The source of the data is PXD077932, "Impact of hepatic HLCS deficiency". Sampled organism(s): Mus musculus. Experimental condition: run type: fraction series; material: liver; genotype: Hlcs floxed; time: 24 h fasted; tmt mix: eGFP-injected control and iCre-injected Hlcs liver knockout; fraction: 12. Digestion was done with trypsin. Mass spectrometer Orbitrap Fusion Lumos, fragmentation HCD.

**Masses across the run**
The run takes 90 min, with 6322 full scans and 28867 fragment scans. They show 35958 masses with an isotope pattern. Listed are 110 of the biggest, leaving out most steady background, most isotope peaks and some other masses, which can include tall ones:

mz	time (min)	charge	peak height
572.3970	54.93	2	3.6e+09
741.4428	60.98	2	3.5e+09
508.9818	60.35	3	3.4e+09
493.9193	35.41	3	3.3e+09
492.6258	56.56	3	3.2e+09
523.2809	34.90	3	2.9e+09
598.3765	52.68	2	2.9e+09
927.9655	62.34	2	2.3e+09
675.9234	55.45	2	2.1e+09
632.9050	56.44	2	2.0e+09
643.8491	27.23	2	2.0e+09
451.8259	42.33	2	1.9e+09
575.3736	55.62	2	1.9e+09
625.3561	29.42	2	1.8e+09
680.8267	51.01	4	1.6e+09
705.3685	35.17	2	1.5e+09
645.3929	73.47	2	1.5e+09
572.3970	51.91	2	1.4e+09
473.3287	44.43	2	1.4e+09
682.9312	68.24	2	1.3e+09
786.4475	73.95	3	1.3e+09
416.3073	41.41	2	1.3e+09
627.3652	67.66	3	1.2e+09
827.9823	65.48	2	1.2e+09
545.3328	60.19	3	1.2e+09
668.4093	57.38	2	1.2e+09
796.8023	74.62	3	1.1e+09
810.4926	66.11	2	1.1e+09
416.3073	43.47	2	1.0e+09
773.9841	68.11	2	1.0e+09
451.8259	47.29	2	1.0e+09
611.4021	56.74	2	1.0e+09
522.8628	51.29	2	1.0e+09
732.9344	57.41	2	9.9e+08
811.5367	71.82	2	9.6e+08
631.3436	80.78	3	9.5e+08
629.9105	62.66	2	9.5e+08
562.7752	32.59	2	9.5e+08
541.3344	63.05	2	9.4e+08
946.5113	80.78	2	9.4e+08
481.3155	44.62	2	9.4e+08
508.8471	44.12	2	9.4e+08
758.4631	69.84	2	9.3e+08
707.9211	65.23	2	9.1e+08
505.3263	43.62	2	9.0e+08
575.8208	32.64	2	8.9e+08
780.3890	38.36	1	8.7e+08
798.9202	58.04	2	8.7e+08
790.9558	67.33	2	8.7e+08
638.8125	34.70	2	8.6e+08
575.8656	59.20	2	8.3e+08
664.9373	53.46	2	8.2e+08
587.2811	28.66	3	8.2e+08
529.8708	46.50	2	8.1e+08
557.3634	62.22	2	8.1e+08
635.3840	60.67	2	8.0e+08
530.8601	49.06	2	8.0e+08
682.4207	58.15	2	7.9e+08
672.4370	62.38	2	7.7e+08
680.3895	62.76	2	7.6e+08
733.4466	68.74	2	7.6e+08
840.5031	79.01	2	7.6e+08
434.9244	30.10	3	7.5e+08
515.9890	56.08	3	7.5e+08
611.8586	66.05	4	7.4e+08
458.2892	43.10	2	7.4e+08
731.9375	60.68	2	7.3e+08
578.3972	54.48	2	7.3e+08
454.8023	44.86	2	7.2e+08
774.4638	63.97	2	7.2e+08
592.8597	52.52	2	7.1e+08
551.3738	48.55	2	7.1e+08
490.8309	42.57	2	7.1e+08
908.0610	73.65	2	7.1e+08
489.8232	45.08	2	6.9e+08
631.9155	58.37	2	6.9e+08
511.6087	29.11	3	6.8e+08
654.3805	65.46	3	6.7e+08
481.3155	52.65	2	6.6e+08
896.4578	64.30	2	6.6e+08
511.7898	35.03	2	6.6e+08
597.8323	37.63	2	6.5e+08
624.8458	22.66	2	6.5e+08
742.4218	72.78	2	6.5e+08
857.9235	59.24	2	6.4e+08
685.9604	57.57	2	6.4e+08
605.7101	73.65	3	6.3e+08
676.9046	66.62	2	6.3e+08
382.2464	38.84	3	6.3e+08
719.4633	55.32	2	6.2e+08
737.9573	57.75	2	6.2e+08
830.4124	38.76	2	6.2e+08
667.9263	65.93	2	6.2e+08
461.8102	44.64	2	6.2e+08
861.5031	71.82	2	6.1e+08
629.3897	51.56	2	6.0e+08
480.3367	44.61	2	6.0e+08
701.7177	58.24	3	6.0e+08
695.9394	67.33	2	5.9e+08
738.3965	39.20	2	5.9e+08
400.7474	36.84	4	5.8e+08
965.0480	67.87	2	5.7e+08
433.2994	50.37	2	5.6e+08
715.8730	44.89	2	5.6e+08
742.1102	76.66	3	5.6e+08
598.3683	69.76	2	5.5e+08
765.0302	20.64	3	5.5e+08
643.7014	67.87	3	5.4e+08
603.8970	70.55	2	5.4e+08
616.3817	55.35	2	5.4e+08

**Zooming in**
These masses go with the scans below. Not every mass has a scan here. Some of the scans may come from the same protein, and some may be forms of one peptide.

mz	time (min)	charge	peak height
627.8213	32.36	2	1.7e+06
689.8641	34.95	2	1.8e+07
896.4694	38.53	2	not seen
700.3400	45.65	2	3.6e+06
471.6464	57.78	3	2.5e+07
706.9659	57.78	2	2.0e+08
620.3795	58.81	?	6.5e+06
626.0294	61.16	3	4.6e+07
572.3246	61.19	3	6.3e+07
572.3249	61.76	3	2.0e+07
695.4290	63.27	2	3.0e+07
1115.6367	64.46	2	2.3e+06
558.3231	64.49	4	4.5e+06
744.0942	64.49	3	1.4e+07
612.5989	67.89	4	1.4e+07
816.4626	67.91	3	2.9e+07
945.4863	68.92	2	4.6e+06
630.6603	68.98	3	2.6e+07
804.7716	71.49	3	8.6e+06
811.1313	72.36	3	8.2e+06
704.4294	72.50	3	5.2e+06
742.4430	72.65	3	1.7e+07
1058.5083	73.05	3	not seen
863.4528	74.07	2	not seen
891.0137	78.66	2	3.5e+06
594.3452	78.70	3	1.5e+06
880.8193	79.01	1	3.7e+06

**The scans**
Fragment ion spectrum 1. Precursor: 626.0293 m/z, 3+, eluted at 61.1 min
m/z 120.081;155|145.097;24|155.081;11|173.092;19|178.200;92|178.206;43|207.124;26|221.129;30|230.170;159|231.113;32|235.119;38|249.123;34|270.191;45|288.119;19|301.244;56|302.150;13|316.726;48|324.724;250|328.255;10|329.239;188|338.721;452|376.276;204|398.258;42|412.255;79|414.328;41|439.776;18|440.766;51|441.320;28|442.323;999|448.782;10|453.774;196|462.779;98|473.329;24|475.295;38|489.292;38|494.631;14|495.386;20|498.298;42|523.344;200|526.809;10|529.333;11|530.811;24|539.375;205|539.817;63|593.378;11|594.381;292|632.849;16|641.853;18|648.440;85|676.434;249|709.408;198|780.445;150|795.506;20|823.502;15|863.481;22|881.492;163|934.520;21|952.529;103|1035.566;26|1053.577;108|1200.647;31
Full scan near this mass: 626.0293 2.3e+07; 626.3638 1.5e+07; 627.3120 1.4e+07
Fragment matches: y1 (376.276) | y2 (523.344) | y3 (594.381) | y4 (709.408) | y5 (780.445) | y6 (881.492) | y7 (952.529) | y8 (1053.577) | y9 (1200.647) | b1 (329.239) | b2 (442.323) | b3 (539.375) | b4 (676.434) | b4^2 (338.721) | b5 (823.502) | b5^2 (412.255) | b6^2 (462.779) | b7^2 (498.298) | b10^2 (641.853) | y6-H2O (863.481) | y7-H2O (934.520) | y8-H2O (1035.566) | b6-H2O^2 (453.774) | b7-H2O^2 (489.292) | b8-H2O^2 (539.817) | b10-H2O^2 (632.849) | a1 (301.244) | a2 (414.328) | a4 (648.440) | a5 (795.506) | internal TA-CO (145.097) | internal TA-H2O (155.081) | internal TA (173.092) | internal PH-CO (207.124) | internal FT-CO (221.129) | internal FT-H2O (231.113) | internal PH (235.119) | internal FT (249.123) | internal TAD (288.119) | Imm-F (120.081) | tag ion (230.170)
Proposed peptide: [+229.1629]-VIPHFTATADAFK[+229.1629] (99%)
Source protein: Protein disulfide-isomerase A5 (Pdia5, Q921X9)

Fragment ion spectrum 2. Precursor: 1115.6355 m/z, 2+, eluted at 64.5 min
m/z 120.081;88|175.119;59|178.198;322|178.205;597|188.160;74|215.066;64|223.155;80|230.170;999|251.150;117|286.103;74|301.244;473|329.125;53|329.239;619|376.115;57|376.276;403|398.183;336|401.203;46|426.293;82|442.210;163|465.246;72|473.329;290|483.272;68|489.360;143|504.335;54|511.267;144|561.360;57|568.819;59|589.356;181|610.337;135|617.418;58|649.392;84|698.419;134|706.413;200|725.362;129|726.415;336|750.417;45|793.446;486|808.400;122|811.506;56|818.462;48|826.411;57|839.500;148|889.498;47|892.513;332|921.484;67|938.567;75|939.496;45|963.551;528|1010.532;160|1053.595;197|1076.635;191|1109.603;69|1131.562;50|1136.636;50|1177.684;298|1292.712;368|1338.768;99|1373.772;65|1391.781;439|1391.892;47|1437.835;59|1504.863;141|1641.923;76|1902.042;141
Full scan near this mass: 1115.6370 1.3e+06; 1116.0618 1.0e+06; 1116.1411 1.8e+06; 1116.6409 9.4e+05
Fragment matches: y1 (376.276) | y2 (489.360) | y3 (649.392) | y4 (706.413) | y5 (793.446) | y6 (892.513) | y7 (963.551) | y8 (1076.635) | y9 (1177.684) | y10 (1292.712) | y11 (1391.781) | y12 (1504.863) | y13 (1641.923) | y15 (1902.042) | b1 (329.239) | b2 (426.293) | b3 (589.356) | b4 (726.415) | b5 (839.500) | b6 (938.567) | b7 (1053.595) | b10 (1338.768) | b11 (1437.835) | y11-H2O (1373.772) | b8-H2O (1136.636) | b8-H2O^2 (568.819) | a1 (301.244) | a3 (561.360) | a4 (698.419) | a5 (811.506) | internal HL-CO (223.155) | internal HL (251.150) | internal PYH (398.183) | internal DTIA (401.203) | internal HLVD (465.246) | internal PYHL (511.267) | internal PYHLV (610.337) | internal PYHLVD (725.362) | tag ion (230.170)
Proposed peptide: [+229.1629]-VPYHLVDTIAVSGC[+57.0215]LK[+229.1629] (99%)
Source protein: Galectin-9 (Lgals9, O08573)

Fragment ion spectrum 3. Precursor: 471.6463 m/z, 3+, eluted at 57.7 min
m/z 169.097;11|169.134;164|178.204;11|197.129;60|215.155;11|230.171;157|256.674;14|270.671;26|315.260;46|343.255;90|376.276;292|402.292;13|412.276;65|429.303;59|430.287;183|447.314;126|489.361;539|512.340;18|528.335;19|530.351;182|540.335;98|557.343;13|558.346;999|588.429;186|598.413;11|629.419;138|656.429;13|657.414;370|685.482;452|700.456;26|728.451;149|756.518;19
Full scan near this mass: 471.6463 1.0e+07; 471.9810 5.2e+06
Fragment matches: y1 (376.276) | y2 (489.361) | y3 (588.429) | y4 (685.482) | y5 (756.518) | b1 (343.255) | b2 (430.287) | b3 (558.346) | b4 (657.414) | b5 (728.451) | b2-H2O (412.276) | b3-H2O (540.335) | a1 (315.260) | a2 (402.292) | a3 (530.351) | a4 (629.419) | a5 (700.456) | internal AP (169.097) | internal PV-CO (169.134) | internal PV (197.129) | tag ion (230.171)
Proposed peptide: [+229.1629]-LSQVAPVLK[+229.1629] (99%)
Source protein: Cysteine sulfinic acid decarboxylase (Csad, Q9DBE0)

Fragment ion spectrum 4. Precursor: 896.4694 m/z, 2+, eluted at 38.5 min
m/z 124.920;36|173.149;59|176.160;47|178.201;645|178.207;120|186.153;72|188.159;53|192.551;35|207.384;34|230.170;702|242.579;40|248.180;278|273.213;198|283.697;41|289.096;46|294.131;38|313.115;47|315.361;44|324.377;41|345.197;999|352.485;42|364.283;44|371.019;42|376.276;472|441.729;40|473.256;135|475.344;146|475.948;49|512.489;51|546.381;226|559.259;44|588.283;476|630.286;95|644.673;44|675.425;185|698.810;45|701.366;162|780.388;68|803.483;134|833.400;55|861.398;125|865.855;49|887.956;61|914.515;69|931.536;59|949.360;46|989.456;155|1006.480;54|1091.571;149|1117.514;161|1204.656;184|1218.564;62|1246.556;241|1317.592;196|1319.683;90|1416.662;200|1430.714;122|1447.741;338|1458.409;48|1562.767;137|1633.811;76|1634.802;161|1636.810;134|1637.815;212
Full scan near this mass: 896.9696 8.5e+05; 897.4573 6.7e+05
Fragment matches: y1 (376.276) | y2 (475.344) | y3 (546.381) | y4 (675.425) | y5 (803.483) | y6 (931.536) | y7 (1091.571) | y8 (1204.656) | y9 (1319.683) | y10 (1447.741) | b1 (345.197) | b2 (473.256) | b3 (588.283) | b4 (701.366) | b5 (861.398) | b6 (989.456) | b7 (1117.514) | b8 (1246.556) | b9 (1317.592) | b10 (1416.662) | y6-NH3 (914.515) | y10-NH3 (1430.714) | a5 (833.400) | a8 (1218.564) | prec-NH3^2 (887.956) | internal C[+57.0215]Q (289.096) | tag ion (230.170)
Proposed peptide: [+229.1629]-N[+0.9840]QDLC[+57.0215]QQEAVK[+229.1629] (99%)
Source protein: Protein disulfide-isomerase A5 (Pdia5, Q921X9)

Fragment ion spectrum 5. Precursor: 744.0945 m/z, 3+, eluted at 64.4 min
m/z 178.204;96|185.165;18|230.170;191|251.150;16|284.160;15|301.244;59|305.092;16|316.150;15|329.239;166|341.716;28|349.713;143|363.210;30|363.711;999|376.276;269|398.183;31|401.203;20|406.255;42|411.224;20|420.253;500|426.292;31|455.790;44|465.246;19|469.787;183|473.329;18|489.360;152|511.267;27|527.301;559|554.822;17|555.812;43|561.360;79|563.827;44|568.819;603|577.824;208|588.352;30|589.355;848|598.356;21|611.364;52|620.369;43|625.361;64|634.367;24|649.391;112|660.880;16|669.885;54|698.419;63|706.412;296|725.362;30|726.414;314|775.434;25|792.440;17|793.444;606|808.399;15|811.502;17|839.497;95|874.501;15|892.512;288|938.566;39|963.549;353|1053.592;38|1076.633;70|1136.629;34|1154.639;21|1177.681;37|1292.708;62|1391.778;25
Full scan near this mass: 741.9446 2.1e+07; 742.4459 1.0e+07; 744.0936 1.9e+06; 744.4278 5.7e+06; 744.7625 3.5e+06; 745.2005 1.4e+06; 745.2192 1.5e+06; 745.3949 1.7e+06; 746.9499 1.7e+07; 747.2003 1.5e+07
Same neutral mass as scan 2, in a different charge state and at about the same time. The peaks in common include scan 2's y4, y5, y6, y7, y8, y9, y10 and y11.
Fragment matches: y1 (376.276) | y2 (489.360) | y3 (649.391) | y4 (706.412) | y5 (793.444) | y6 (892.512) | y7 (963.549) | y8 (1076.633) | y9 (1177.681) | y10 (1292.708) | y11 (1391.778) | b1 (329.239) | b2 (426.292) | b3 (589.355) | b4 (726.414) | b4^2 (363.711) | b5 (839.497) | b5^2 (420.253) | b6 (938.566) | b6^2 (469.787) | b7 (1053.592) | b7^2 (527.301) | b8 (1154.639) | b8^2 (577.824) | b9^2 (634.367) | b10^2 (669.885) | y5-H2O (775.434) | y6-H2O (874.501) | b8-H2O (1136.629) | b8-H2O^2 (568.819) | b9-H2O^2 (625.361) | b10-H2O^2 (660.880) | a1 (301.244) | a3 (561.360) | a4 (698.419) | a5 (811.502) | internal HL (251.150) | internal SGC[+57.0215] (305.092) | internal VDT (316.150) | internal PYH (398.183) | internal DTIA (401.203) | internal HLVD (465.246) | internal PYHL (511.267) | internal PYHLVD (725.362) | tag ion (230.170)
Proposed peptide: [+229.1629]-VPYHLVDTIAVSGC[+57.0215]LK[+229.1629] (99%)
Source protein: Galectin-9 (Lgals9, O08573)

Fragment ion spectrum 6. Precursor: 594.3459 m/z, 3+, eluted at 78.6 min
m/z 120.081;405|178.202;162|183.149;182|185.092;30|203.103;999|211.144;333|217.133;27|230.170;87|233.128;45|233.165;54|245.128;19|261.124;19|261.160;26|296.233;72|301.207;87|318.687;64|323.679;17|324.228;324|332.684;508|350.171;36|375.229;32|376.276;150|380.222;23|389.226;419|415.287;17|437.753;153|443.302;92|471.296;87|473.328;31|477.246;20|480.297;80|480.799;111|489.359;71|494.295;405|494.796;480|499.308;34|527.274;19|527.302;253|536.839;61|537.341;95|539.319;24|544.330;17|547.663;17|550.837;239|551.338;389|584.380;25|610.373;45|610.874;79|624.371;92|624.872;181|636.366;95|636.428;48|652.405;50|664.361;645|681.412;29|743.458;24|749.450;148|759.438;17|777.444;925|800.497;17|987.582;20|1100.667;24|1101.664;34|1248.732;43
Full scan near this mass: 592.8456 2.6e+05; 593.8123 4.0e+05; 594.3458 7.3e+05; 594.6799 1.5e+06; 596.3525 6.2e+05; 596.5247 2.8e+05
Fragment matches: y2 (203.103) | y3 (350.171) | b1 (301.207) | b3 (527.302) | b4 (664.361) | b4^2 (332.684) | b5 (777.444) | b5^2 (389.226) | b6^2 (437.753) | b7 (987.582) | b7^2 (494.295) | b8 (1100.667) | b8^2 (550.837) | b9^2 (624.371) | y2-H2O (185.092) | b4-H2O^2 (323.679) | b5-H2O (759.438) | b5-H2O^2 (380.222) | a3 (499.308) | a4 (636.366) | a5 (749.450) | internal IP-CO (183.149) | internal IP (211.144) | internal FP-CO (217.133) | internal LF-CO (233.165) | internal FP (245.128) | internal LF (261.160) | internal IPL (324.228) | internal PLLF (471.296) | internal PEHI (477.246) | internal PLLFI (584.380) | Imm-F (120.081) | tag ion (230.170) | b7^2+i (494.796)
Proposed peptide: [+229.1629]-APEHIPLLFIAFPS (99%)
Source protein: All-trans-retinol 13,14-reductase (Retsat, Q64FW2)

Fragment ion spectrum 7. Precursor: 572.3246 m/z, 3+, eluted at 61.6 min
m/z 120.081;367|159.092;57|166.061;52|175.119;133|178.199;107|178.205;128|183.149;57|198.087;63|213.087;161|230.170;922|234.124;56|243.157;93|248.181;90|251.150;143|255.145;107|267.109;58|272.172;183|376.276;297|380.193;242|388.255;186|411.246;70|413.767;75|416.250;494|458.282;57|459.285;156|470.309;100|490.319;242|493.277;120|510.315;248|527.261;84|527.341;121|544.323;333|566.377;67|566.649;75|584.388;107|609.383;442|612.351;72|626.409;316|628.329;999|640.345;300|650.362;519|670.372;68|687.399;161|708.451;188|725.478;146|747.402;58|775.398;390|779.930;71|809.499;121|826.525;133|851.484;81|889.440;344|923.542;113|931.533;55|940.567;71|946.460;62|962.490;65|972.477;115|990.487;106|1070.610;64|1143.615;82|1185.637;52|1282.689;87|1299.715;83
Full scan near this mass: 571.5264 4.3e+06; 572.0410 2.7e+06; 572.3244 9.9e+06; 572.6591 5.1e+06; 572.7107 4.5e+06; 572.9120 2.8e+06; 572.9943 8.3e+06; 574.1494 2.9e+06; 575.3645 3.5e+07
Fragment matches: y1 (175.119) | y2 (272.172) | y4 (527.341) | y5 (626.409) | y6 (725.478) | y7 (826.525) | y7^2 (413.767) | y8 (940.567) | y9^2 (544.323) | y11 (1299.715) | y11^2 (650.362) | b1 (416.250) | b3 (628.329) | b4 (775.398) | b5 (889.440) | b6 (990.487) | y2-NH3 (255.145) | y3-NH3 (411.246) | y4-NH3 (510.315) | y5-NH3 (609.383) | y6-NH3 (708.451) | y7-NH3 (809.499) | y8-NH3 (923.542) | y9-NH3 (1070.610) | y10-NH3 (1185.637) | y11-NH3 (1282.689) | b6-H2O (972.477) | a1 (388.255) | a4 (747.402) | a6 (962.490) | prec-NH3^3 (566.649) | internal PD (213.087) | Imm-F (120.081) | Imm-W (159.092) | tag ion (230.170)
Proposed peptide: [+229.1629]-WPDFNTVVVRPR (99%)
Source protein: Glycine N-acyltransferase-like protein (Gm4952, Q5FW57)

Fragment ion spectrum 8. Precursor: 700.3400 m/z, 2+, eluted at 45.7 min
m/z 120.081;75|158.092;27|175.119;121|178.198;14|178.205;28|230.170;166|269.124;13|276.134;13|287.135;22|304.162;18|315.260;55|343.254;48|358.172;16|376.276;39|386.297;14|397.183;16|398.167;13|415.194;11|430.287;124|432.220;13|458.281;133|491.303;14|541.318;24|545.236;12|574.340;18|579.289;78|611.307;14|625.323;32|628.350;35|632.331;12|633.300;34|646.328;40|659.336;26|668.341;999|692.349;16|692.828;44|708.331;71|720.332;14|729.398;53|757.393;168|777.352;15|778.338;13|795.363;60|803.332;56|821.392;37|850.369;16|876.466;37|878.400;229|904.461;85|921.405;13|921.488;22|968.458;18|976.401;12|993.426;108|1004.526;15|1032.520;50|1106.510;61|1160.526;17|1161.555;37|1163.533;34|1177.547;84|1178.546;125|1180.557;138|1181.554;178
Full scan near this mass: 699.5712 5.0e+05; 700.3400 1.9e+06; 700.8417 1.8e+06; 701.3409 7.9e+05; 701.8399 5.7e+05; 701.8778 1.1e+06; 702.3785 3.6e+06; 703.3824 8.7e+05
Fragment matches: y1 (175.119) | y2 (304.162) | y3 (432.220) | y4 (579.289) | y5 (708.331) | y6 (795.363) | b1 (343.254) | b2 (458.281) | b4 (692.349) | b5 (821.392) | b6 (968.458) | y1-NH3 (158.092) | y2-NH3 (287.135) | y3-NH3 (415.194) | y6-H2O (777.352) | y6-NH3 (778.338) | y7-CH4SO (878.400) | y8-CH4SO (993.426) | b3-CH4SO (541.318) | b4-CH4SO (628.350) | b5-CH4SO (757.393) | b6-CH4SO (904.461) | b7-CH4SO (1032.520) | a1 (315.260) | a2 (430.287) | prec-CH4SO^2 (668.341) | Imm-F (120.081) | tag ion (230.170)
Proposed peptide: [+229.1629]-LDM[+15.9949]SEFQER (99%)
Source protein: Mitochondrial disaggregase (Clpb, Q60649)

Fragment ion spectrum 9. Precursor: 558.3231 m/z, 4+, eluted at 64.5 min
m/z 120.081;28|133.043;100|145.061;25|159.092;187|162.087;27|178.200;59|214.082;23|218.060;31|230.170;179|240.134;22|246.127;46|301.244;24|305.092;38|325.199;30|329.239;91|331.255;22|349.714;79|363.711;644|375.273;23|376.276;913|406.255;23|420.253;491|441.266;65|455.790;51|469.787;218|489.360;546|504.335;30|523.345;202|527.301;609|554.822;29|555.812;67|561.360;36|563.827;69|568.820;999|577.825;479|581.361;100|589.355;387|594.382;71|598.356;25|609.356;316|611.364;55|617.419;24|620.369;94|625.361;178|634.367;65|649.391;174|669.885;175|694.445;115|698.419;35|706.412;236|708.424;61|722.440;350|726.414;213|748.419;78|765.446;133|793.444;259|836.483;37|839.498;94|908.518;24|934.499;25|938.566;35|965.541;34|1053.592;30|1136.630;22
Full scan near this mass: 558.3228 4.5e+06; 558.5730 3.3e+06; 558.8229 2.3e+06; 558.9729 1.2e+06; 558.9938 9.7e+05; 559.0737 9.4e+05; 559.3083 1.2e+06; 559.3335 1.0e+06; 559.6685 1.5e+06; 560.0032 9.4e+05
Same neutral mass as scan 5, in a different charge state and at about the same time. Recurring here: scan 5's b8^2, b9^2, b10^2, y1, y2, y3, y4 and y5.
Fragment matches: y1 (376.276) | y2 (489.360) | y3 (649.391) | y3^2 (325.199) | y4 (706.412) | y5 (793.444) | b1 (329.239) | b3 (589.355) | b4 (726.414) | b4^2 (363.711) | b5 (839.498) | b5^2 (420.253) | b6 (938.566) | b6^2 (469.787) | b7 (1053.592) | b7^2 (527.301) | b8^2 (577.825) | b9^2 (634.367) | b10^2 (669.885) | b8-H2O (1136.630) | b8-H2O^2 (568.820) | b9-H2O^2 (625.361) | a1 (301.244) | a3 (561.360) | a4 (698.419) | internal SG (145.061) | internal GC[+57.0215] (218.060) | internal SGC[+57.0215] (305.092) | Imm-C(cam) (133.043) | tag ion (230.170)
Proposed peptide: [+229.1629]-VPYHLVDTIAVSGC[+57.0215]LK[+229.1629] (99%)
Source protein: Galectin-9 (Lgals9, O08573)

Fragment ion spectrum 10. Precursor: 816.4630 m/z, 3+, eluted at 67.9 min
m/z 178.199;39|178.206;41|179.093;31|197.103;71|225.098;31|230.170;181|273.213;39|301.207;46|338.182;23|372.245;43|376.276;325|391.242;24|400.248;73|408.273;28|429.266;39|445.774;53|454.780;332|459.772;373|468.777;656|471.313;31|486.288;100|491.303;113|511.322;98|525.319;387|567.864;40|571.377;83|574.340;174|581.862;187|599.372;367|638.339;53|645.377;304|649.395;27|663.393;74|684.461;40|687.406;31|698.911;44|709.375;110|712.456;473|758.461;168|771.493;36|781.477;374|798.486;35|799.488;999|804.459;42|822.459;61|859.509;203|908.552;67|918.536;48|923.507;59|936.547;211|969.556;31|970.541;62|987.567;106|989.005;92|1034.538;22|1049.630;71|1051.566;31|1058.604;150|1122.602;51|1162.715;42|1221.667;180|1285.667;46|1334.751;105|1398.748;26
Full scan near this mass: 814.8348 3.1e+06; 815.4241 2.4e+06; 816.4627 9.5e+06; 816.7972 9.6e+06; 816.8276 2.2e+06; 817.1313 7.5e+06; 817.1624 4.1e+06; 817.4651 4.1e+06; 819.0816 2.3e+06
Fragment matches: y1 (376.276) | y2 (491.303) | y3 (638.339) | y4 (709.375) | y5 (822.459) | y6 (923.507) | y7 (1051.566) | y8 (1122.602) | y9 (1285.667) | y10 (1398.748) | b1 (301.207) | b2 (429.266) | b3 (486.288) | b4 (599.372) | b5 (712.456) | b6 (799.488) | b7 (936.547) | b7^2 (468.777) | b8 (1049.630) | b8^2 (525.319) | b9 (1162.715) | b9^2 (581.862) | b10^2 (663.393) | b11^2 (698.911) | y3-CH4SO (574.340) | y4-CH4SO (645.377) | y5-CH4SO (758.461) | y6-CH4SO (859.509) | y7-CH4SO (987.567) | y7-NH3 (1034.538) | y8-CH4SO (1058.604) | y9-CH4SO (1221.667) | y10-CH4SO (1334.751) | b6-H2O (781.477) | b7-H2O (918.536) | b7-H2O^2 (459.772) | a1 (273.213) | a4 (571.377) | a5 (684.461) | a6 (771.493) | a7 (908.552) | internal SH-CO (197.103) | internal SH (225.098) | internal ISH (338.182) | tag ion (230.170)
Proposed peptide: [+229.1629]-AQGLISHIIYAQTLAM[+15.9949]DK[+229.1629] (99%)
Source protein: Glycine N-acyltransferase-like protein (Gm4952, Q5FW57)

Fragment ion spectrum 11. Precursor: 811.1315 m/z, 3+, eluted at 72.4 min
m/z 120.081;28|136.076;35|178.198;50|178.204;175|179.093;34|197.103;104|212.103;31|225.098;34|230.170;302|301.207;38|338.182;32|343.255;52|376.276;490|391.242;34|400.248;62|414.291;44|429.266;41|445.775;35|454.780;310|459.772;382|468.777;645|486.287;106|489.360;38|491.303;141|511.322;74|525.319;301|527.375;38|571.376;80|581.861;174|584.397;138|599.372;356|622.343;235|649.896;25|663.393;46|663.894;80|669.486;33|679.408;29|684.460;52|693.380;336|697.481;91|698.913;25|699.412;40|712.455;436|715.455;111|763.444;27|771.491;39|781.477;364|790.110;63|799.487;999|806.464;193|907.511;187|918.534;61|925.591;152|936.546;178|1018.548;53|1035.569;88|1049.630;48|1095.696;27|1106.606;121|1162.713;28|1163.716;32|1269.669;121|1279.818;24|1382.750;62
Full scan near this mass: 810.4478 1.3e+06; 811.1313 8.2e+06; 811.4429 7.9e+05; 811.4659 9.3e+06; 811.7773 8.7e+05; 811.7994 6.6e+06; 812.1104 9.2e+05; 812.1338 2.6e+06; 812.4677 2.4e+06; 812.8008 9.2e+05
Relative to scan 10, this peptide measures about 15.99 Da lighter. Recurring here: scan 10's b8, b8^2, b9, b9^2, b10^2, b11^2, y1 and y2. Moved by the same mass: that scan's y3 to 622.343, y4 to 693.380, y5 to 806.464, y6 to 907.511, y7 to 1035.569.
Fragment matches: y1 (376.276) | y2 (491.303) | y3 (622.343) | y4 (693.380) | y5 (806.464) | y6 (907.511) | y7 (1035.569) | y8 (1106.606) | y9 (1269.669) | y10 (1382.750) | b1 (301.207) | b2 (429.266) | b3 (486.287) | b4 (599.372) | b5 (712.455) | b6 (799.487) | b7 (936.546) | b7^2 (468.777) | b8 (1049.630) | b8^2 (525.319) | b9 (1162.713) | b9^2 (581.861) | b10^2 (663.393) | b11^2 (698.913) | y7-NH3 (1018.548) | b6-H2O (781.477) | b7-H2O (918.534) | b7-H2O^2 (459.772) | a4 (571.376) | a5 (684.460) | a6 (771.491) | internal SH-CO (197.103) | internal SH (225.098) | internal ISH (338.182) | Imm-Y (136.076) | tag ion (230.170) | b11^2+i (699.412) | b9+i (1163.716)
Proposed peptide: [+229.1629]-AQGLISHIIYAQTLAMDK[+229.1629] (99%)
Source protein: Glycine N-acyltransferase-like protein (Gm4952, Q5FW57)
Probable co-eluting peptide: [+229.1629]-IALGIPLPEIK[+229.1629]/2 at m/z 811.54, with b2 (414.291) | y2 (489.360) | b3 (527.375) | b4 (584.397) | b5 (697.481) | y4 (715.455) | y6 (925.591) | y8 (1095.696) | y10 (1279.818)

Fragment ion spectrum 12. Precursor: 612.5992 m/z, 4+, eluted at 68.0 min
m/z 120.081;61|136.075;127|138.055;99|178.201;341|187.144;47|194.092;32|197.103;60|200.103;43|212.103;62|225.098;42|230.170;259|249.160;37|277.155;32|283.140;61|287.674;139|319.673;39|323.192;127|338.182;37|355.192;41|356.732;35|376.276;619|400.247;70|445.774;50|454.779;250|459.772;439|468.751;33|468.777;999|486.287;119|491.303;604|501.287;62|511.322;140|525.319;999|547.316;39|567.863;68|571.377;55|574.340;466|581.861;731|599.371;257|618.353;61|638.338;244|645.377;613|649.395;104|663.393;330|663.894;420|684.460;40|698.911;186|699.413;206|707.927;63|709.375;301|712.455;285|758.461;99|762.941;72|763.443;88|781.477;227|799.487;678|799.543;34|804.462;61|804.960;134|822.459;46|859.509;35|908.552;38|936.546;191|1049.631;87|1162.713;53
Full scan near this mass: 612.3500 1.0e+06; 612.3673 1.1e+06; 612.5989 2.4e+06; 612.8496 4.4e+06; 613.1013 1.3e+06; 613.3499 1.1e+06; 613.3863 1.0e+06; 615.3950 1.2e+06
The same neutral mass as scan 10, at another charge and at about the same time. Recurring here: scan 10's b9^2, b10^2, b11^2, y1, y2, y3, y4 and y5.
Fragment matches: y1 (376.276) | y2 (491.303) | y3 (638.338) | y3^2 (319.673) | y4 (709.375) | y4^2 (355.192) | y5 (822.459) | b3 (486.287) | b4 (599.371) | b5 (712.455) | b6 (799.487) | b7 (936.546) | b7^2 (468.777) | b8 (1049.631) | b8^2 (525.319) | b9 (1162.713) | b9^2 (581.861) | b10^2 (663.393) | b11^2 (698.911) | b12^2 (762.941) | y3-CH4SO (574.340) | y3-CH4SO^2 (287.674) | y4-CH4SO (645.377) | y4-CH4SO^2 (323.192) | y5-CH4SO (758.461) | y6-CH4SO (859.509) | b6-H2O (781.477) | b7-H2O^2 (459.772) | a4 (571.377) | a5 (684.460) | a7 (908.552) | internal SH-CO (197.103) | internal AQ (200.103) | internal SH (225.098) | internal IY-CO (249.160) | internal IY (277.155) | internal ISH (338.182) | Imm-Y (136.075) | tag ion (230.170) | b10^2+i (663.894) | b11^2+i (699.413) | b12^2+i (763.443)
Proposed peptide: [+229.1629]-AQGLISHIIYAQTLAM[+15.9949]DK[+229.1629] (99%)
Source protein: Glycine N-acyltransferase-like protein (Gm4952, Q5FW57)

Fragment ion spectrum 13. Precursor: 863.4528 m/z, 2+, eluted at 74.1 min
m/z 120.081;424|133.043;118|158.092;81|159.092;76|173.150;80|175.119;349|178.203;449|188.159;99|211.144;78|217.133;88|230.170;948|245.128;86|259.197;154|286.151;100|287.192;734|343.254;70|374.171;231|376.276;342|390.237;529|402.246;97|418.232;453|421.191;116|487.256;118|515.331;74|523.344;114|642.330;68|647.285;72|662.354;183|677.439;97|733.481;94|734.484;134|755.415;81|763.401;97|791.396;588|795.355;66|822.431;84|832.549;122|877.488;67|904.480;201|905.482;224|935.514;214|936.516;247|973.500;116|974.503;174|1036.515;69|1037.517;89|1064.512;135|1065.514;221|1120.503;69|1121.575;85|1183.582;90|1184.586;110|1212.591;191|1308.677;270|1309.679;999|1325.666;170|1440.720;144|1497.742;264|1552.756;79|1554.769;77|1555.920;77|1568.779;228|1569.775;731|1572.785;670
Fragment matches: y1 (175.119) | y3 (402.246) | y4 (515.331) | y6 (822.431) | y7 (935.514) | y10 (1308.677) | b1 (287.192) | b2 (418.232) | b4 (662.354) | b5 (791.396) | b6 (904.480) | b7 (1064.512) | y1-NH3 (158.092) | y2-NH3 (286.151) | a1 (259.197) | a2 (390.237) | a5 (763.401) | a7 (1036.515) | internal PFE (374.171) | internal LC[+57.0215]F (421.191) | internal PFEL (487.256) | internal PFELC[+57.0215] (647.285) | Imm-F (120.081) | Imm-C(cam) (133.043) | tag ion (230.170) | b6+i (905.482) | y7+i (936.516)
Proposed peptide: [+229.1629]-GMPFELC[+57.0215]FLVQR (99%)
Source protein: Galectin-9 (Lgals9, O08573)

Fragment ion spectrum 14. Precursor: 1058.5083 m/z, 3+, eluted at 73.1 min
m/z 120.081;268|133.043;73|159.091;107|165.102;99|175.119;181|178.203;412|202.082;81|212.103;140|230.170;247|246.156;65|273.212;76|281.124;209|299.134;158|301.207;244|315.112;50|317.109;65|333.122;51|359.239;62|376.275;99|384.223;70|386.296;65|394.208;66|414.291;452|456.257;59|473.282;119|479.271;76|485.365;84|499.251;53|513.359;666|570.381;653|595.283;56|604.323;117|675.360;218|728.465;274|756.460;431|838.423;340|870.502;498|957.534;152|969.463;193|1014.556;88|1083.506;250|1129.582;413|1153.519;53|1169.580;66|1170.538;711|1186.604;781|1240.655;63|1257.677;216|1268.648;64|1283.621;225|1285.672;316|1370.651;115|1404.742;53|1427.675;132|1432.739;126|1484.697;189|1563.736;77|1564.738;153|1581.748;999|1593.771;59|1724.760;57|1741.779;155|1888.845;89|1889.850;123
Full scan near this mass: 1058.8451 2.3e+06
Fragment matches: y1 (175.119) | y2 (246.156) | y3 (359.239) | y4 (473.282) | y5 (604.323) | y6 (675.360) | y7 (838.423) | y8 (969.463) | y9 (1083.506) | y10 (1170.538) | y11 (1283.621) | y12 (1370.651) | y13 (1427.675) | y14 (1484.697) | y15 (1581.748) | y16 (1741.779) | y17 (1888.845) | b1 (301.207) | b2 (414.291) | b3 (513.359) | b4 (570.381) | b5 (756.460) | b6 (870.502) | b7 (957.534) | b8 (1014.556) | b9 (1129.582) | b10 (1186.604) | b11 (1285.672) | b12 (1432.739) | y4-NH3 (456.257) | y10-NH3 (1153.519) | y15-H2O (1563.736) | y16-NH3 (1724.760) | b10-NH3 (1169.580) | b11-NH3 (1268.648) | a1 (273.212) | a2 (386.296) | a3 (485.365) | a5 (728.465) | a11 (1257.677) | a12 (1404.742) | internal NS (202.082) | internal PGG (212.103) | internal PGGS (299.134) | internal C[+57.0215]PG (315.112) | internal SGDG (317.109) | internal SNM (333.122) | internal PGGSIS (499.251) | Imm-F (120.081) | Imm-C(cam) (133.043) | Imm-W (159.091) | tag ion (230.170) | y17+i (1889.850)
Proposed peptide: [+229.1629]-ALVGWNSGDGVFC[+57.0215]PGGSISNMYAMNLAR (99%)
Source protein: Cysteine sulfinic acid decarboxylase (Csad, Q9DBE0)

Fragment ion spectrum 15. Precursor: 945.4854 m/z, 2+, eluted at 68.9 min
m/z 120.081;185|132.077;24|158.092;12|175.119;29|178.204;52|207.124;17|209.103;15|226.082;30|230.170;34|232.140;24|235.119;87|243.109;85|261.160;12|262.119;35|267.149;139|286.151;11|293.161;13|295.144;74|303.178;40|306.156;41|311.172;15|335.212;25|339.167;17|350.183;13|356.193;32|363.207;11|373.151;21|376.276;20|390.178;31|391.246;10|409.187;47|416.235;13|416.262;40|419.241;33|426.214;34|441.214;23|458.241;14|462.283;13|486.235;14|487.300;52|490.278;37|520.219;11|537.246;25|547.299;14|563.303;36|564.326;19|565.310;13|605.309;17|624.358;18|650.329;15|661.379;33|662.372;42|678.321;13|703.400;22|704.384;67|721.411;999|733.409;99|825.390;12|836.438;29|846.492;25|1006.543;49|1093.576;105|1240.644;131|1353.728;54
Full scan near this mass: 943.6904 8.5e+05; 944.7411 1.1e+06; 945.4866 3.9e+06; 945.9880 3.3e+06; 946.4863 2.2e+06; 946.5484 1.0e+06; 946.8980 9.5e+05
Fragment matches: y1 (175.119) | y2 (232.140) | y3 (303.178) | y4 (416.262) | y5 (487.300) | y6 (624.358) | y7 (721.411) | y8 (836.438) | y10 (1006.543) | y11 (1093.576) | y12 (1240.644) | y13 (1353.728) | b2 (295.144) | b3 (409.187) | b4 (537.246) | b5 (650.329) | y1-NH3 (158.092) | y3-NH3 (286.151) | y7-NH3 (704.384) | b4-NH3 (520.219) | a2 (267.149) | internal PH-CO (207.124) | internal HA (209.103) | internal PH (235.119) | internal NQ (243.109) | internal LF (261.160) | internal FN (262.119) | internal PHA (306.156) | internal NQL (356.193) | internal FNQ (390.178) | internal PHAL (419.241) | internal PHALA (490.278) | internal PHALAG (547.299) | Imm-F (120.081)
Proposed peptide: FFNQLFSGLDPHALAGR (99%)
Source protein: Cysteine sulfinic acid decarboxylase (Csad, Q9DBE0)

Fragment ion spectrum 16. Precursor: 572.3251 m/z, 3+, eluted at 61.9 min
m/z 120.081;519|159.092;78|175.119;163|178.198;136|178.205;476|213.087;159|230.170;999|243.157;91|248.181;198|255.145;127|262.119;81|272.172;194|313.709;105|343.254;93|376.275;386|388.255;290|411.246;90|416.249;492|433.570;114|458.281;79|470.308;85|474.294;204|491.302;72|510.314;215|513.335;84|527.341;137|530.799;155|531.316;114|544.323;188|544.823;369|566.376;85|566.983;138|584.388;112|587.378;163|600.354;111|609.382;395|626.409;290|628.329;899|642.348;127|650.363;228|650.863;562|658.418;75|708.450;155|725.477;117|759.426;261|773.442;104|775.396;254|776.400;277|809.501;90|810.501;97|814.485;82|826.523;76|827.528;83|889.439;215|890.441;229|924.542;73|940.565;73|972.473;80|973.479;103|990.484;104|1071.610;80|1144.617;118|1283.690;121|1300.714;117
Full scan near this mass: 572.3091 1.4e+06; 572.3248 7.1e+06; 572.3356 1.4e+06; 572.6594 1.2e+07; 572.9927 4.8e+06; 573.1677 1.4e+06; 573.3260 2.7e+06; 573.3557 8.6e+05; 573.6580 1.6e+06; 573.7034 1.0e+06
Same precursor as scan 7 and at about the same time. The peaks in common include scan 7's y2, y4, y5, y6, y7, y8, y9^2 and y11^2.
Fragment matches: y1 (175.119) | y2 (272.172) | y4 (527.341) | y5 (626.409) | y5^2 (313.709) | y6 (725.477) | y7 (826.523) | y8 (940.565) | y9^2 (544.323) | y11^2 (650.363) | b1 (416.249) | b3 (628.329) | b4 (775.396) | b5 (889.439) | b6 (990.484) | y2-NH3 (255.145) | y3-NH3 (411.246) | y4-NH3 (510.314) | y5-NH3 (609.382) | y6-NH3 (708.450) | y7-NH3 (809.501) | b6-H2O (972.473) | a1 (388.255) | internal PD (213.087) | internal FN (262.119) | Imm-F (120.081) | Imm-W (159.092) | tag ion (230.170) | b5+i (890.441)
Proposed peptide: [+229.1629]-WPDFNTVVVRPR (99%)
Source protein: Glycine N-acyltransferase-like protein (Gm4952, Q5FW57)

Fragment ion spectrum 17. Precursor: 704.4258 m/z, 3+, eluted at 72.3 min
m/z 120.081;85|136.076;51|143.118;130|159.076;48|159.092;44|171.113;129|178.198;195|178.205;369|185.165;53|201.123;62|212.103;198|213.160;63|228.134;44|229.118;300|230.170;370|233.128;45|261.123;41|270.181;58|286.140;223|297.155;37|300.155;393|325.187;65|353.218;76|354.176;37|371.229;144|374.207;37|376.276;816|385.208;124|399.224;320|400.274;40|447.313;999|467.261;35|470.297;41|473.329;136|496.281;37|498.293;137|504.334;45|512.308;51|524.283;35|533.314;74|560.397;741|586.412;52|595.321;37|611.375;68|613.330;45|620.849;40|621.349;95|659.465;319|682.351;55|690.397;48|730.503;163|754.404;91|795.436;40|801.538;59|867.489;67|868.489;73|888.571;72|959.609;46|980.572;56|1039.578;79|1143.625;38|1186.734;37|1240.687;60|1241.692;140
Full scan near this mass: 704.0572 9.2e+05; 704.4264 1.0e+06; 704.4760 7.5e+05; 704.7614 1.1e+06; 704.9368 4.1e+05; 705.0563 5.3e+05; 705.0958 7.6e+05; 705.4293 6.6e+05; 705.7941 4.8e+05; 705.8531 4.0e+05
Fragment matches: y1 (376.276) | y2 (447.313) | y3 (560.397) | y4 (659.465) | y5 (730.503) | y6 (801.538) | y7 (888.571) | y8 (959.609) | y11 (1186.734) | b2 (229.118) | b3 (300.155) | b4 (399.224) | b5 (498.293) | b6 (611.375) | b12 (1039.578) | a2 (201.123) | a4 (371.229) | a5 (470.297) | internal AV-CO (143.118) | internal AS (159.076) | internal AV (171.113) | internal VI-CO (185.165) | internal VI (213.160) | internal GIG (228.134) | internal AVV (270.181) | internal DAV (286.140) | internal DAVV (385.208) | tag ion (230.170)
Proposed peptide: LDAVVIGSGIGGLASAAVLAK[+229.1629] (99%)
Source protein: All-trans-retinol 13,14-reductase (Retsat, Q64FW2)

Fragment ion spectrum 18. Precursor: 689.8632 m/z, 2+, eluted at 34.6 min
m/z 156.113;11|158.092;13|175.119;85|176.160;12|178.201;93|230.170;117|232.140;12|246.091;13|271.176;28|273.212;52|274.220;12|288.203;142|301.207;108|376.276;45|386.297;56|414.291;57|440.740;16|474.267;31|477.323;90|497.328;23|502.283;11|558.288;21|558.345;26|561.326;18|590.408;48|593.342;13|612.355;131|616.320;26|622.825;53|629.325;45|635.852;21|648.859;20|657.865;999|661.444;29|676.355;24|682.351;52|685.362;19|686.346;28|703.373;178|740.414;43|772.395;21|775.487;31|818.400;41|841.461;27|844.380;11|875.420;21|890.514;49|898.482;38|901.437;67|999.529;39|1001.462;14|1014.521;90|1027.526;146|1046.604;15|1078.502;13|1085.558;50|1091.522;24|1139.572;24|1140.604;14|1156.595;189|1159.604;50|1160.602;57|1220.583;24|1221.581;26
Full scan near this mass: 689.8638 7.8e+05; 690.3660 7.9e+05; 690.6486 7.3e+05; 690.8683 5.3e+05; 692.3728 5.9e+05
Fragment matches: y1 (175.119) | y2 (288.203) | y4 (474.267) | y6 (703.373) | y7 (818.400) | b1 (301.207) | b2 (414.291) | b3 (561.326) | b4 (676.355) | b8 (1091.522) | y1-NH3 (158.092) | y2-NH3 (271.176) | y5-NH3 (558.288) | y6-H2O (685.362) | y6-NH3 (686.346) | y8-CH4SO (901.437) | y9-CH4SO (1014.521) | b3-CH4SO (497.328) | b4-CH4SO (612.355) | b5-CH4SO (740.414) | b6-CH4SO (841.461) | b7-CH4SO (898.482) | b8-CH4SO (1027.526) | b9-CH4SO (1140.604) | a1 (273.212) | a2 (386.297) | prec-CH4SO^2 (657.865) | tag ion (230.170)
Proposed peptide: [+229.1629]-ALM[+15.9949]DQTGEIR (99%)
Source protein: Glycine N-acyltransferase-like protein (Gm4952, Q5FW57)

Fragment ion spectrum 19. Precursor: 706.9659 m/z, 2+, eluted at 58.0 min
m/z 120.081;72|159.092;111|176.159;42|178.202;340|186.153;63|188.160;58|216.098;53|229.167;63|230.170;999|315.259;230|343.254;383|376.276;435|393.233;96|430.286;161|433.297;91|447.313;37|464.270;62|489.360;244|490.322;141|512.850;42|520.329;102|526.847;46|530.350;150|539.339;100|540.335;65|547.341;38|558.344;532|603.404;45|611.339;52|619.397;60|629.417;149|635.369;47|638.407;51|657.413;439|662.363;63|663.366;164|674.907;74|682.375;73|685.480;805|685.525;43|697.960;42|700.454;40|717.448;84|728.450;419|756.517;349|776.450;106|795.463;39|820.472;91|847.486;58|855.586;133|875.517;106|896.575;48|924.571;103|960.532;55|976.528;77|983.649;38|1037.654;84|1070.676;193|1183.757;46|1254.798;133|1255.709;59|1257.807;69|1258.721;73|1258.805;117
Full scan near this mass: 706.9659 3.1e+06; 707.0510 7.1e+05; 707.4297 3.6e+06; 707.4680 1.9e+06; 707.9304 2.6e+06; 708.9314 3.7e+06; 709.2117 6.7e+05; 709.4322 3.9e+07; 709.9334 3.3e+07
Same neutral mass as scan 3, at another charge and at about the same time. Recurring here: that scan's b2, b3, b4, b5, y1, y2, y4 and y5.
Fragment matches: y1 (376.276) | y2 (489.360) | y4 (685.480) | y5 (756.517) | y6 (855.586) | y7 (983.649) | y8 (1070.676) | b1 (343.254) | b2 (430.286) | b3 (558.344) | b4 (657.413) | b5 (728.450) | b7 (924.571) | b8 (1037.654) | b3-H2O (540.335) | a1 (315.259) | a3 (530.350) | a4 (629.417) | a5 (700.454) | a7 (896.575) | prec-H2O^2 (697.960) | internal SQ (216.098) | tag ion (230.170)
Proposed peptide: [+229.1629]-LSQVAPVLK[+229.1629] (99%)
Source protein: Cysteine sulfinic acid decarboxylase (Csad, Q9DBE0)

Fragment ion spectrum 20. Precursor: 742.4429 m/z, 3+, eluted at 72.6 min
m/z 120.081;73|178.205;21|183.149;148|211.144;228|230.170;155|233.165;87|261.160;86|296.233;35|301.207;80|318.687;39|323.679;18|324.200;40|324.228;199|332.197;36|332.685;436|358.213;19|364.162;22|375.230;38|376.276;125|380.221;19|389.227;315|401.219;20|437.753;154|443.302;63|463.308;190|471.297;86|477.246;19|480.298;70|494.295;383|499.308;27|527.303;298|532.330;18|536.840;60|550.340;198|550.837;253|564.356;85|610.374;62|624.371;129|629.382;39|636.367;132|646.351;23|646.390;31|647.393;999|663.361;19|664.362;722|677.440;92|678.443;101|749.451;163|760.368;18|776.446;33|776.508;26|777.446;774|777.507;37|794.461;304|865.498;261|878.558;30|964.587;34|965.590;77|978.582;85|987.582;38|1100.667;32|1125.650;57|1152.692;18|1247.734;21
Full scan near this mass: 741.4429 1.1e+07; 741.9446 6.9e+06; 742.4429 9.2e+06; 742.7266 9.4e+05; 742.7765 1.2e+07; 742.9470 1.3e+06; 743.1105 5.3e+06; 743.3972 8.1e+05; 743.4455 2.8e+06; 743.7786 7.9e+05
Relative to scan 6, the neutral mass is about 444.29 Da heavier. Shared peaks include scan 6's b5, b5^2, b6^2, b7, b7^2, b8, b8^2 and b9^2. Moved by the same mass: scan 6's y2 to 647.393 (y4 here), y3 to 794.461 (y5 here).
Fragment matches: y1 (376.276) | y2 (463.308) | y3 (550.340) | y4 (647.393) | y4^2 (324.200) | y5 (794.461) | y6 (865.498) | y7 (978.582) | y8 (1125.650) | b1 (301.207) | b3 (527.303) | b4 (664.362) | b4^2 (332.685) | b5 (777.446) | b5^2 (389.227) | b6^2 (437.753) | b7 (987.582) | b7^2 (494.295) | b8 (1100.667) | b8^2 (550.837) | b9 (1247.734) | b9^2 (624.371) | y3-H2O (532.330) | y4-H2O (629.382) | y5-H2O (776.446) | b4-H2O (646.351) | b4-H2O^2 (323.679) | b5-H2O^2 (380.221) | a3 (499.308) | a4 (636.367) | a5 (749.451) | internal IP-CO (183.149) | internal IP (211.144) | internal LF-CO (233.165) | internal LF (261.160) | internal IPL (324.228) | internal FIA (332.197) | internal PEH (364.162) | internal PLLF (471.297) | internal PEHI (477.246) | Imm-F (120.081) | tag ion (230.170)
Proposed peptide: [+229.1629]-APEHIPLLFIAFPSSK[+229.1629] (99%)
Source protein: All-trans-retinol 13,14-reductase (Retsat, Q64FW2)

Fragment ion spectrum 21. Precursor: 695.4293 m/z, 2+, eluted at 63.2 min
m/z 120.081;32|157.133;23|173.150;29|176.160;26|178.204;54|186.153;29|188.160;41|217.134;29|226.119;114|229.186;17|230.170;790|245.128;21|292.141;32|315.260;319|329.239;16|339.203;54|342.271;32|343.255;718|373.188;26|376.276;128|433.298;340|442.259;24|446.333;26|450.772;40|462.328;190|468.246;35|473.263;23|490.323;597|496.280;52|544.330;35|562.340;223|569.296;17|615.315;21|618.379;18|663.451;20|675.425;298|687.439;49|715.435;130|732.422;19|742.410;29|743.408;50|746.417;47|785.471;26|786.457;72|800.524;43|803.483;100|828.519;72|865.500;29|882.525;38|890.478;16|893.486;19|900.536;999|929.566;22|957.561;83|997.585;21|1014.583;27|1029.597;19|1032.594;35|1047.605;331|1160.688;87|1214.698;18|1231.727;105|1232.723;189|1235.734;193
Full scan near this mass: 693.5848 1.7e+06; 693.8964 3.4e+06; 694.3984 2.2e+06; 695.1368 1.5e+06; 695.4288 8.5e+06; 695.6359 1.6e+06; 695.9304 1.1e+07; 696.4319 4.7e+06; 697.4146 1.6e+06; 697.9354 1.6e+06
Fragment matches: y1 (376.276) | y2 (433.298) | y3 (562.340) | y4 (675.425) | y5 (803.483) | y6 (900.536) | y6^2 (450.772) | y7 (1047.605) | b1 (343.255) | b2 (490.323) | b4 (715.435) | b5 (828.519) | b6 (957.561) | b7 (1014.583) | y3-H2O (544.330) | y5-H2O (785.471) | y5-NH3 (786.457) | y6-H2O (882.525) | y6-NH3^2 (442.259) | y7-H2O (1029.597) | a1 (315.260) | a2 (462.328) | a4 (687.439) | a5 (800.524) | a6 (929.566) | internal FP-CO (217.134) | internal PQ (226.119) | internal FP (245.128) | internal PQL (339.203) | internal FPQ (373.188) | internal PQLE (468.246) | Imm-F (120.081) | tag ion (230.170)
Proposed peptide: [+229.1629]-LFPQLEGK[+229.1629] (99%)
Source protein: All-trans-retinol 13,14-reductase (Retsat, Q64FW2)

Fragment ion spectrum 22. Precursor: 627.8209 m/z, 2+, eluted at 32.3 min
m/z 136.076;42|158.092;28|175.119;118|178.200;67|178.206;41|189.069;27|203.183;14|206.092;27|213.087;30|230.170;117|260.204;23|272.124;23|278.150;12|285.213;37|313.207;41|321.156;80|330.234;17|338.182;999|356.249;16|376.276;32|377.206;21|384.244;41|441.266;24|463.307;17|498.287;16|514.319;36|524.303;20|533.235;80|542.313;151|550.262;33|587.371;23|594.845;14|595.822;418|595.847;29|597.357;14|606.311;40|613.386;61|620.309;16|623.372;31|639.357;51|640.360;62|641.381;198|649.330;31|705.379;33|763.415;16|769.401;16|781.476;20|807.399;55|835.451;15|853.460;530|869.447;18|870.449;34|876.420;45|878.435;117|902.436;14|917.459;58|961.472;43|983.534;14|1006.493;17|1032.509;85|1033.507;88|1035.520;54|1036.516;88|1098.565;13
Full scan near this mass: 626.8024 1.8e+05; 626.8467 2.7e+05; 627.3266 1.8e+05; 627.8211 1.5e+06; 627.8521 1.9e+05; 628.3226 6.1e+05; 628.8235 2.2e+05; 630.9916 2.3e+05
Fragment matches: y1 (175.119) | y2 (338.182) | y4 (550.262) | y5 (649.330) | y7 (807.399) | y8 (878.435) | b1 (377.206) | b4 (606.311) | b5 (705.379) | b7 (917.459) | y1-NH3 (158.092) | y2-NH3 (321.156) | y4-NH3 (533.235) | b2-CH4SO (384.244) | b3-CH4SO (441.266) | b4-CH4SO (542.313) | b5-CH4SO (641.381) | b7-CH4SO (853.460) | prec-CH4SO^2 (595.822) | Imm-Y (136.076) | tag ion (230.170)
Proposed peptide: [+229.1629]-M[+15.9949]AGTVPDYR (99%)
Source protein: Glycine N-acyltransferase-like protein (Gm4952, Q5FW57)

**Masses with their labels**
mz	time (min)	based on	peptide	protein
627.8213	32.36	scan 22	[+229.1629]-M[+15.9949]AGTVPDYR	Gm4952
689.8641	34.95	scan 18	[+229.1629]-ALM[+15.9949]DQTGEIR	Gm4952
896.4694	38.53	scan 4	[+229.1629]-N[+0.9840]QDLC[+57.0215]QQEAVK[+229.1629]	Pdia5
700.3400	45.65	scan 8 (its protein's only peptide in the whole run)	[+229.1629]-LDM[+15.9949]SEFQER	Clpb (rests on one peptide)
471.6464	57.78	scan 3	[+229.1629]-LSQVAPVLK[+229.1629]	Csad
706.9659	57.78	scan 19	[+229.1629]-LSQVAPVLK[+229.1629]	Csad
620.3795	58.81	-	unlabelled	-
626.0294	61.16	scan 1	[+229.1629]-VIPHFTATADAFK[+229.1629]	Pdia5
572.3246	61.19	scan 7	[+229.1629]-WPDFNTVVVRPR	Gm4952
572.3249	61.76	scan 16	[+229.1629]-WPDFNTVVVRPR	Gm4952
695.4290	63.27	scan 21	[+229.1629]-LFPQLEGK[+229.1629]	Retsat
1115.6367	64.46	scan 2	[+229.1629]-VPYHLVDTIAVSGC[+57.0215]LK[+229.1629]	Lgals9
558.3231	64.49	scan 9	[+229.1629]-VPYHLVDTIAVSGC[+57.0215]LK[+229.1629]	Lgals9
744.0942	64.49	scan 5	[+229.1629]-VPYHLVDTIAVSGC[+57.0215]LK[+229.1629]	Lgals9
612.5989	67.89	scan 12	[+229.1629]-AQGLISHIIYAQTLAM[+15.9949]DK[+229.1629]	Gm4952
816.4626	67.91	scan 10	[+229.1629]-AQGLISHIIYAQTLAM[+15.9949]DK[+229.1629]	Gm4952
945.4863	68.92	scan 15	FFNQLFSGLDPHALAGR	Csad
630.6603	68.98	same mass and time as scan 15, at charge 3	FFNQLFSGLDPHALAGR	Csad
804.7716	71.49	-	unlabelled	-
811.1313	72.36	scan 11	[+229.1629]-AQGLISHIIYAQTLAMDK[+229.1629]	Gm4952
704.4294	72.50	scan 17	LDAVVIGSGIGGLASAAVLAK[+229.1629]	Retsat
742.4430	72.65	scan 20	[+229.1629]-APEHIPLLFIAFPSSK[+229.1629]	Retsat
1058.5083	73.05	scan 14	[+229.1629]-ALVGWNSGDGVFC[+57.0215]PGGSISNMYAMNLAR	Csad
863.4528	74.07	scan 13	[+229.1629]-GMPFELC[+57.0215]FLVQR	Lgals9
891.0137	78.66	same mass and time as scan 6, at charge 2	[+229.1629]-APEHIPLLFIAFPS	Retsat
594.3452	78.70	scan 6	[+229.1629]-APEHIPLLFIAFPS	Retsat
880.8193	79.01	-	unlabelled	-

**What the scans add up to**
- Scans 1 and 4: 2 peptides of Protein disulfide-isomerase A5 (Pdia5, Q921X9). These scans cover residues 430-442 and 459-469 of its 517 residues.
- Scans 2, 5, 9 and 13: 2 peptides of Galectin-9 (Lgals9, O08573). These scans cover residues 95-106 and 125-140 of its 353 residues.
- Scans 3, 14, 15 and 19: 3 peptides of Cysteine sulfinic acid decarboxylase (Csad, Q9DBE0). These scans cover residues 89-105, 137-164 and 434-442 of its 493 residues.
- Scans 6, 17, 20 and 21: 4 peptides of All-trans-retinol 13,14-reductase (Retsat, Q64FW2). These scans cover residues 67-87, 430-445 and 503-510 of its 609 residues.
- Scans 7, 10, 11, 12, 16, 18 and 22: 4 peptides of Glycine N-acyltransferase-like protein (Gm4952, Q5FW57). These scans cover residues 49-60 and 220-256 of its 296 residues.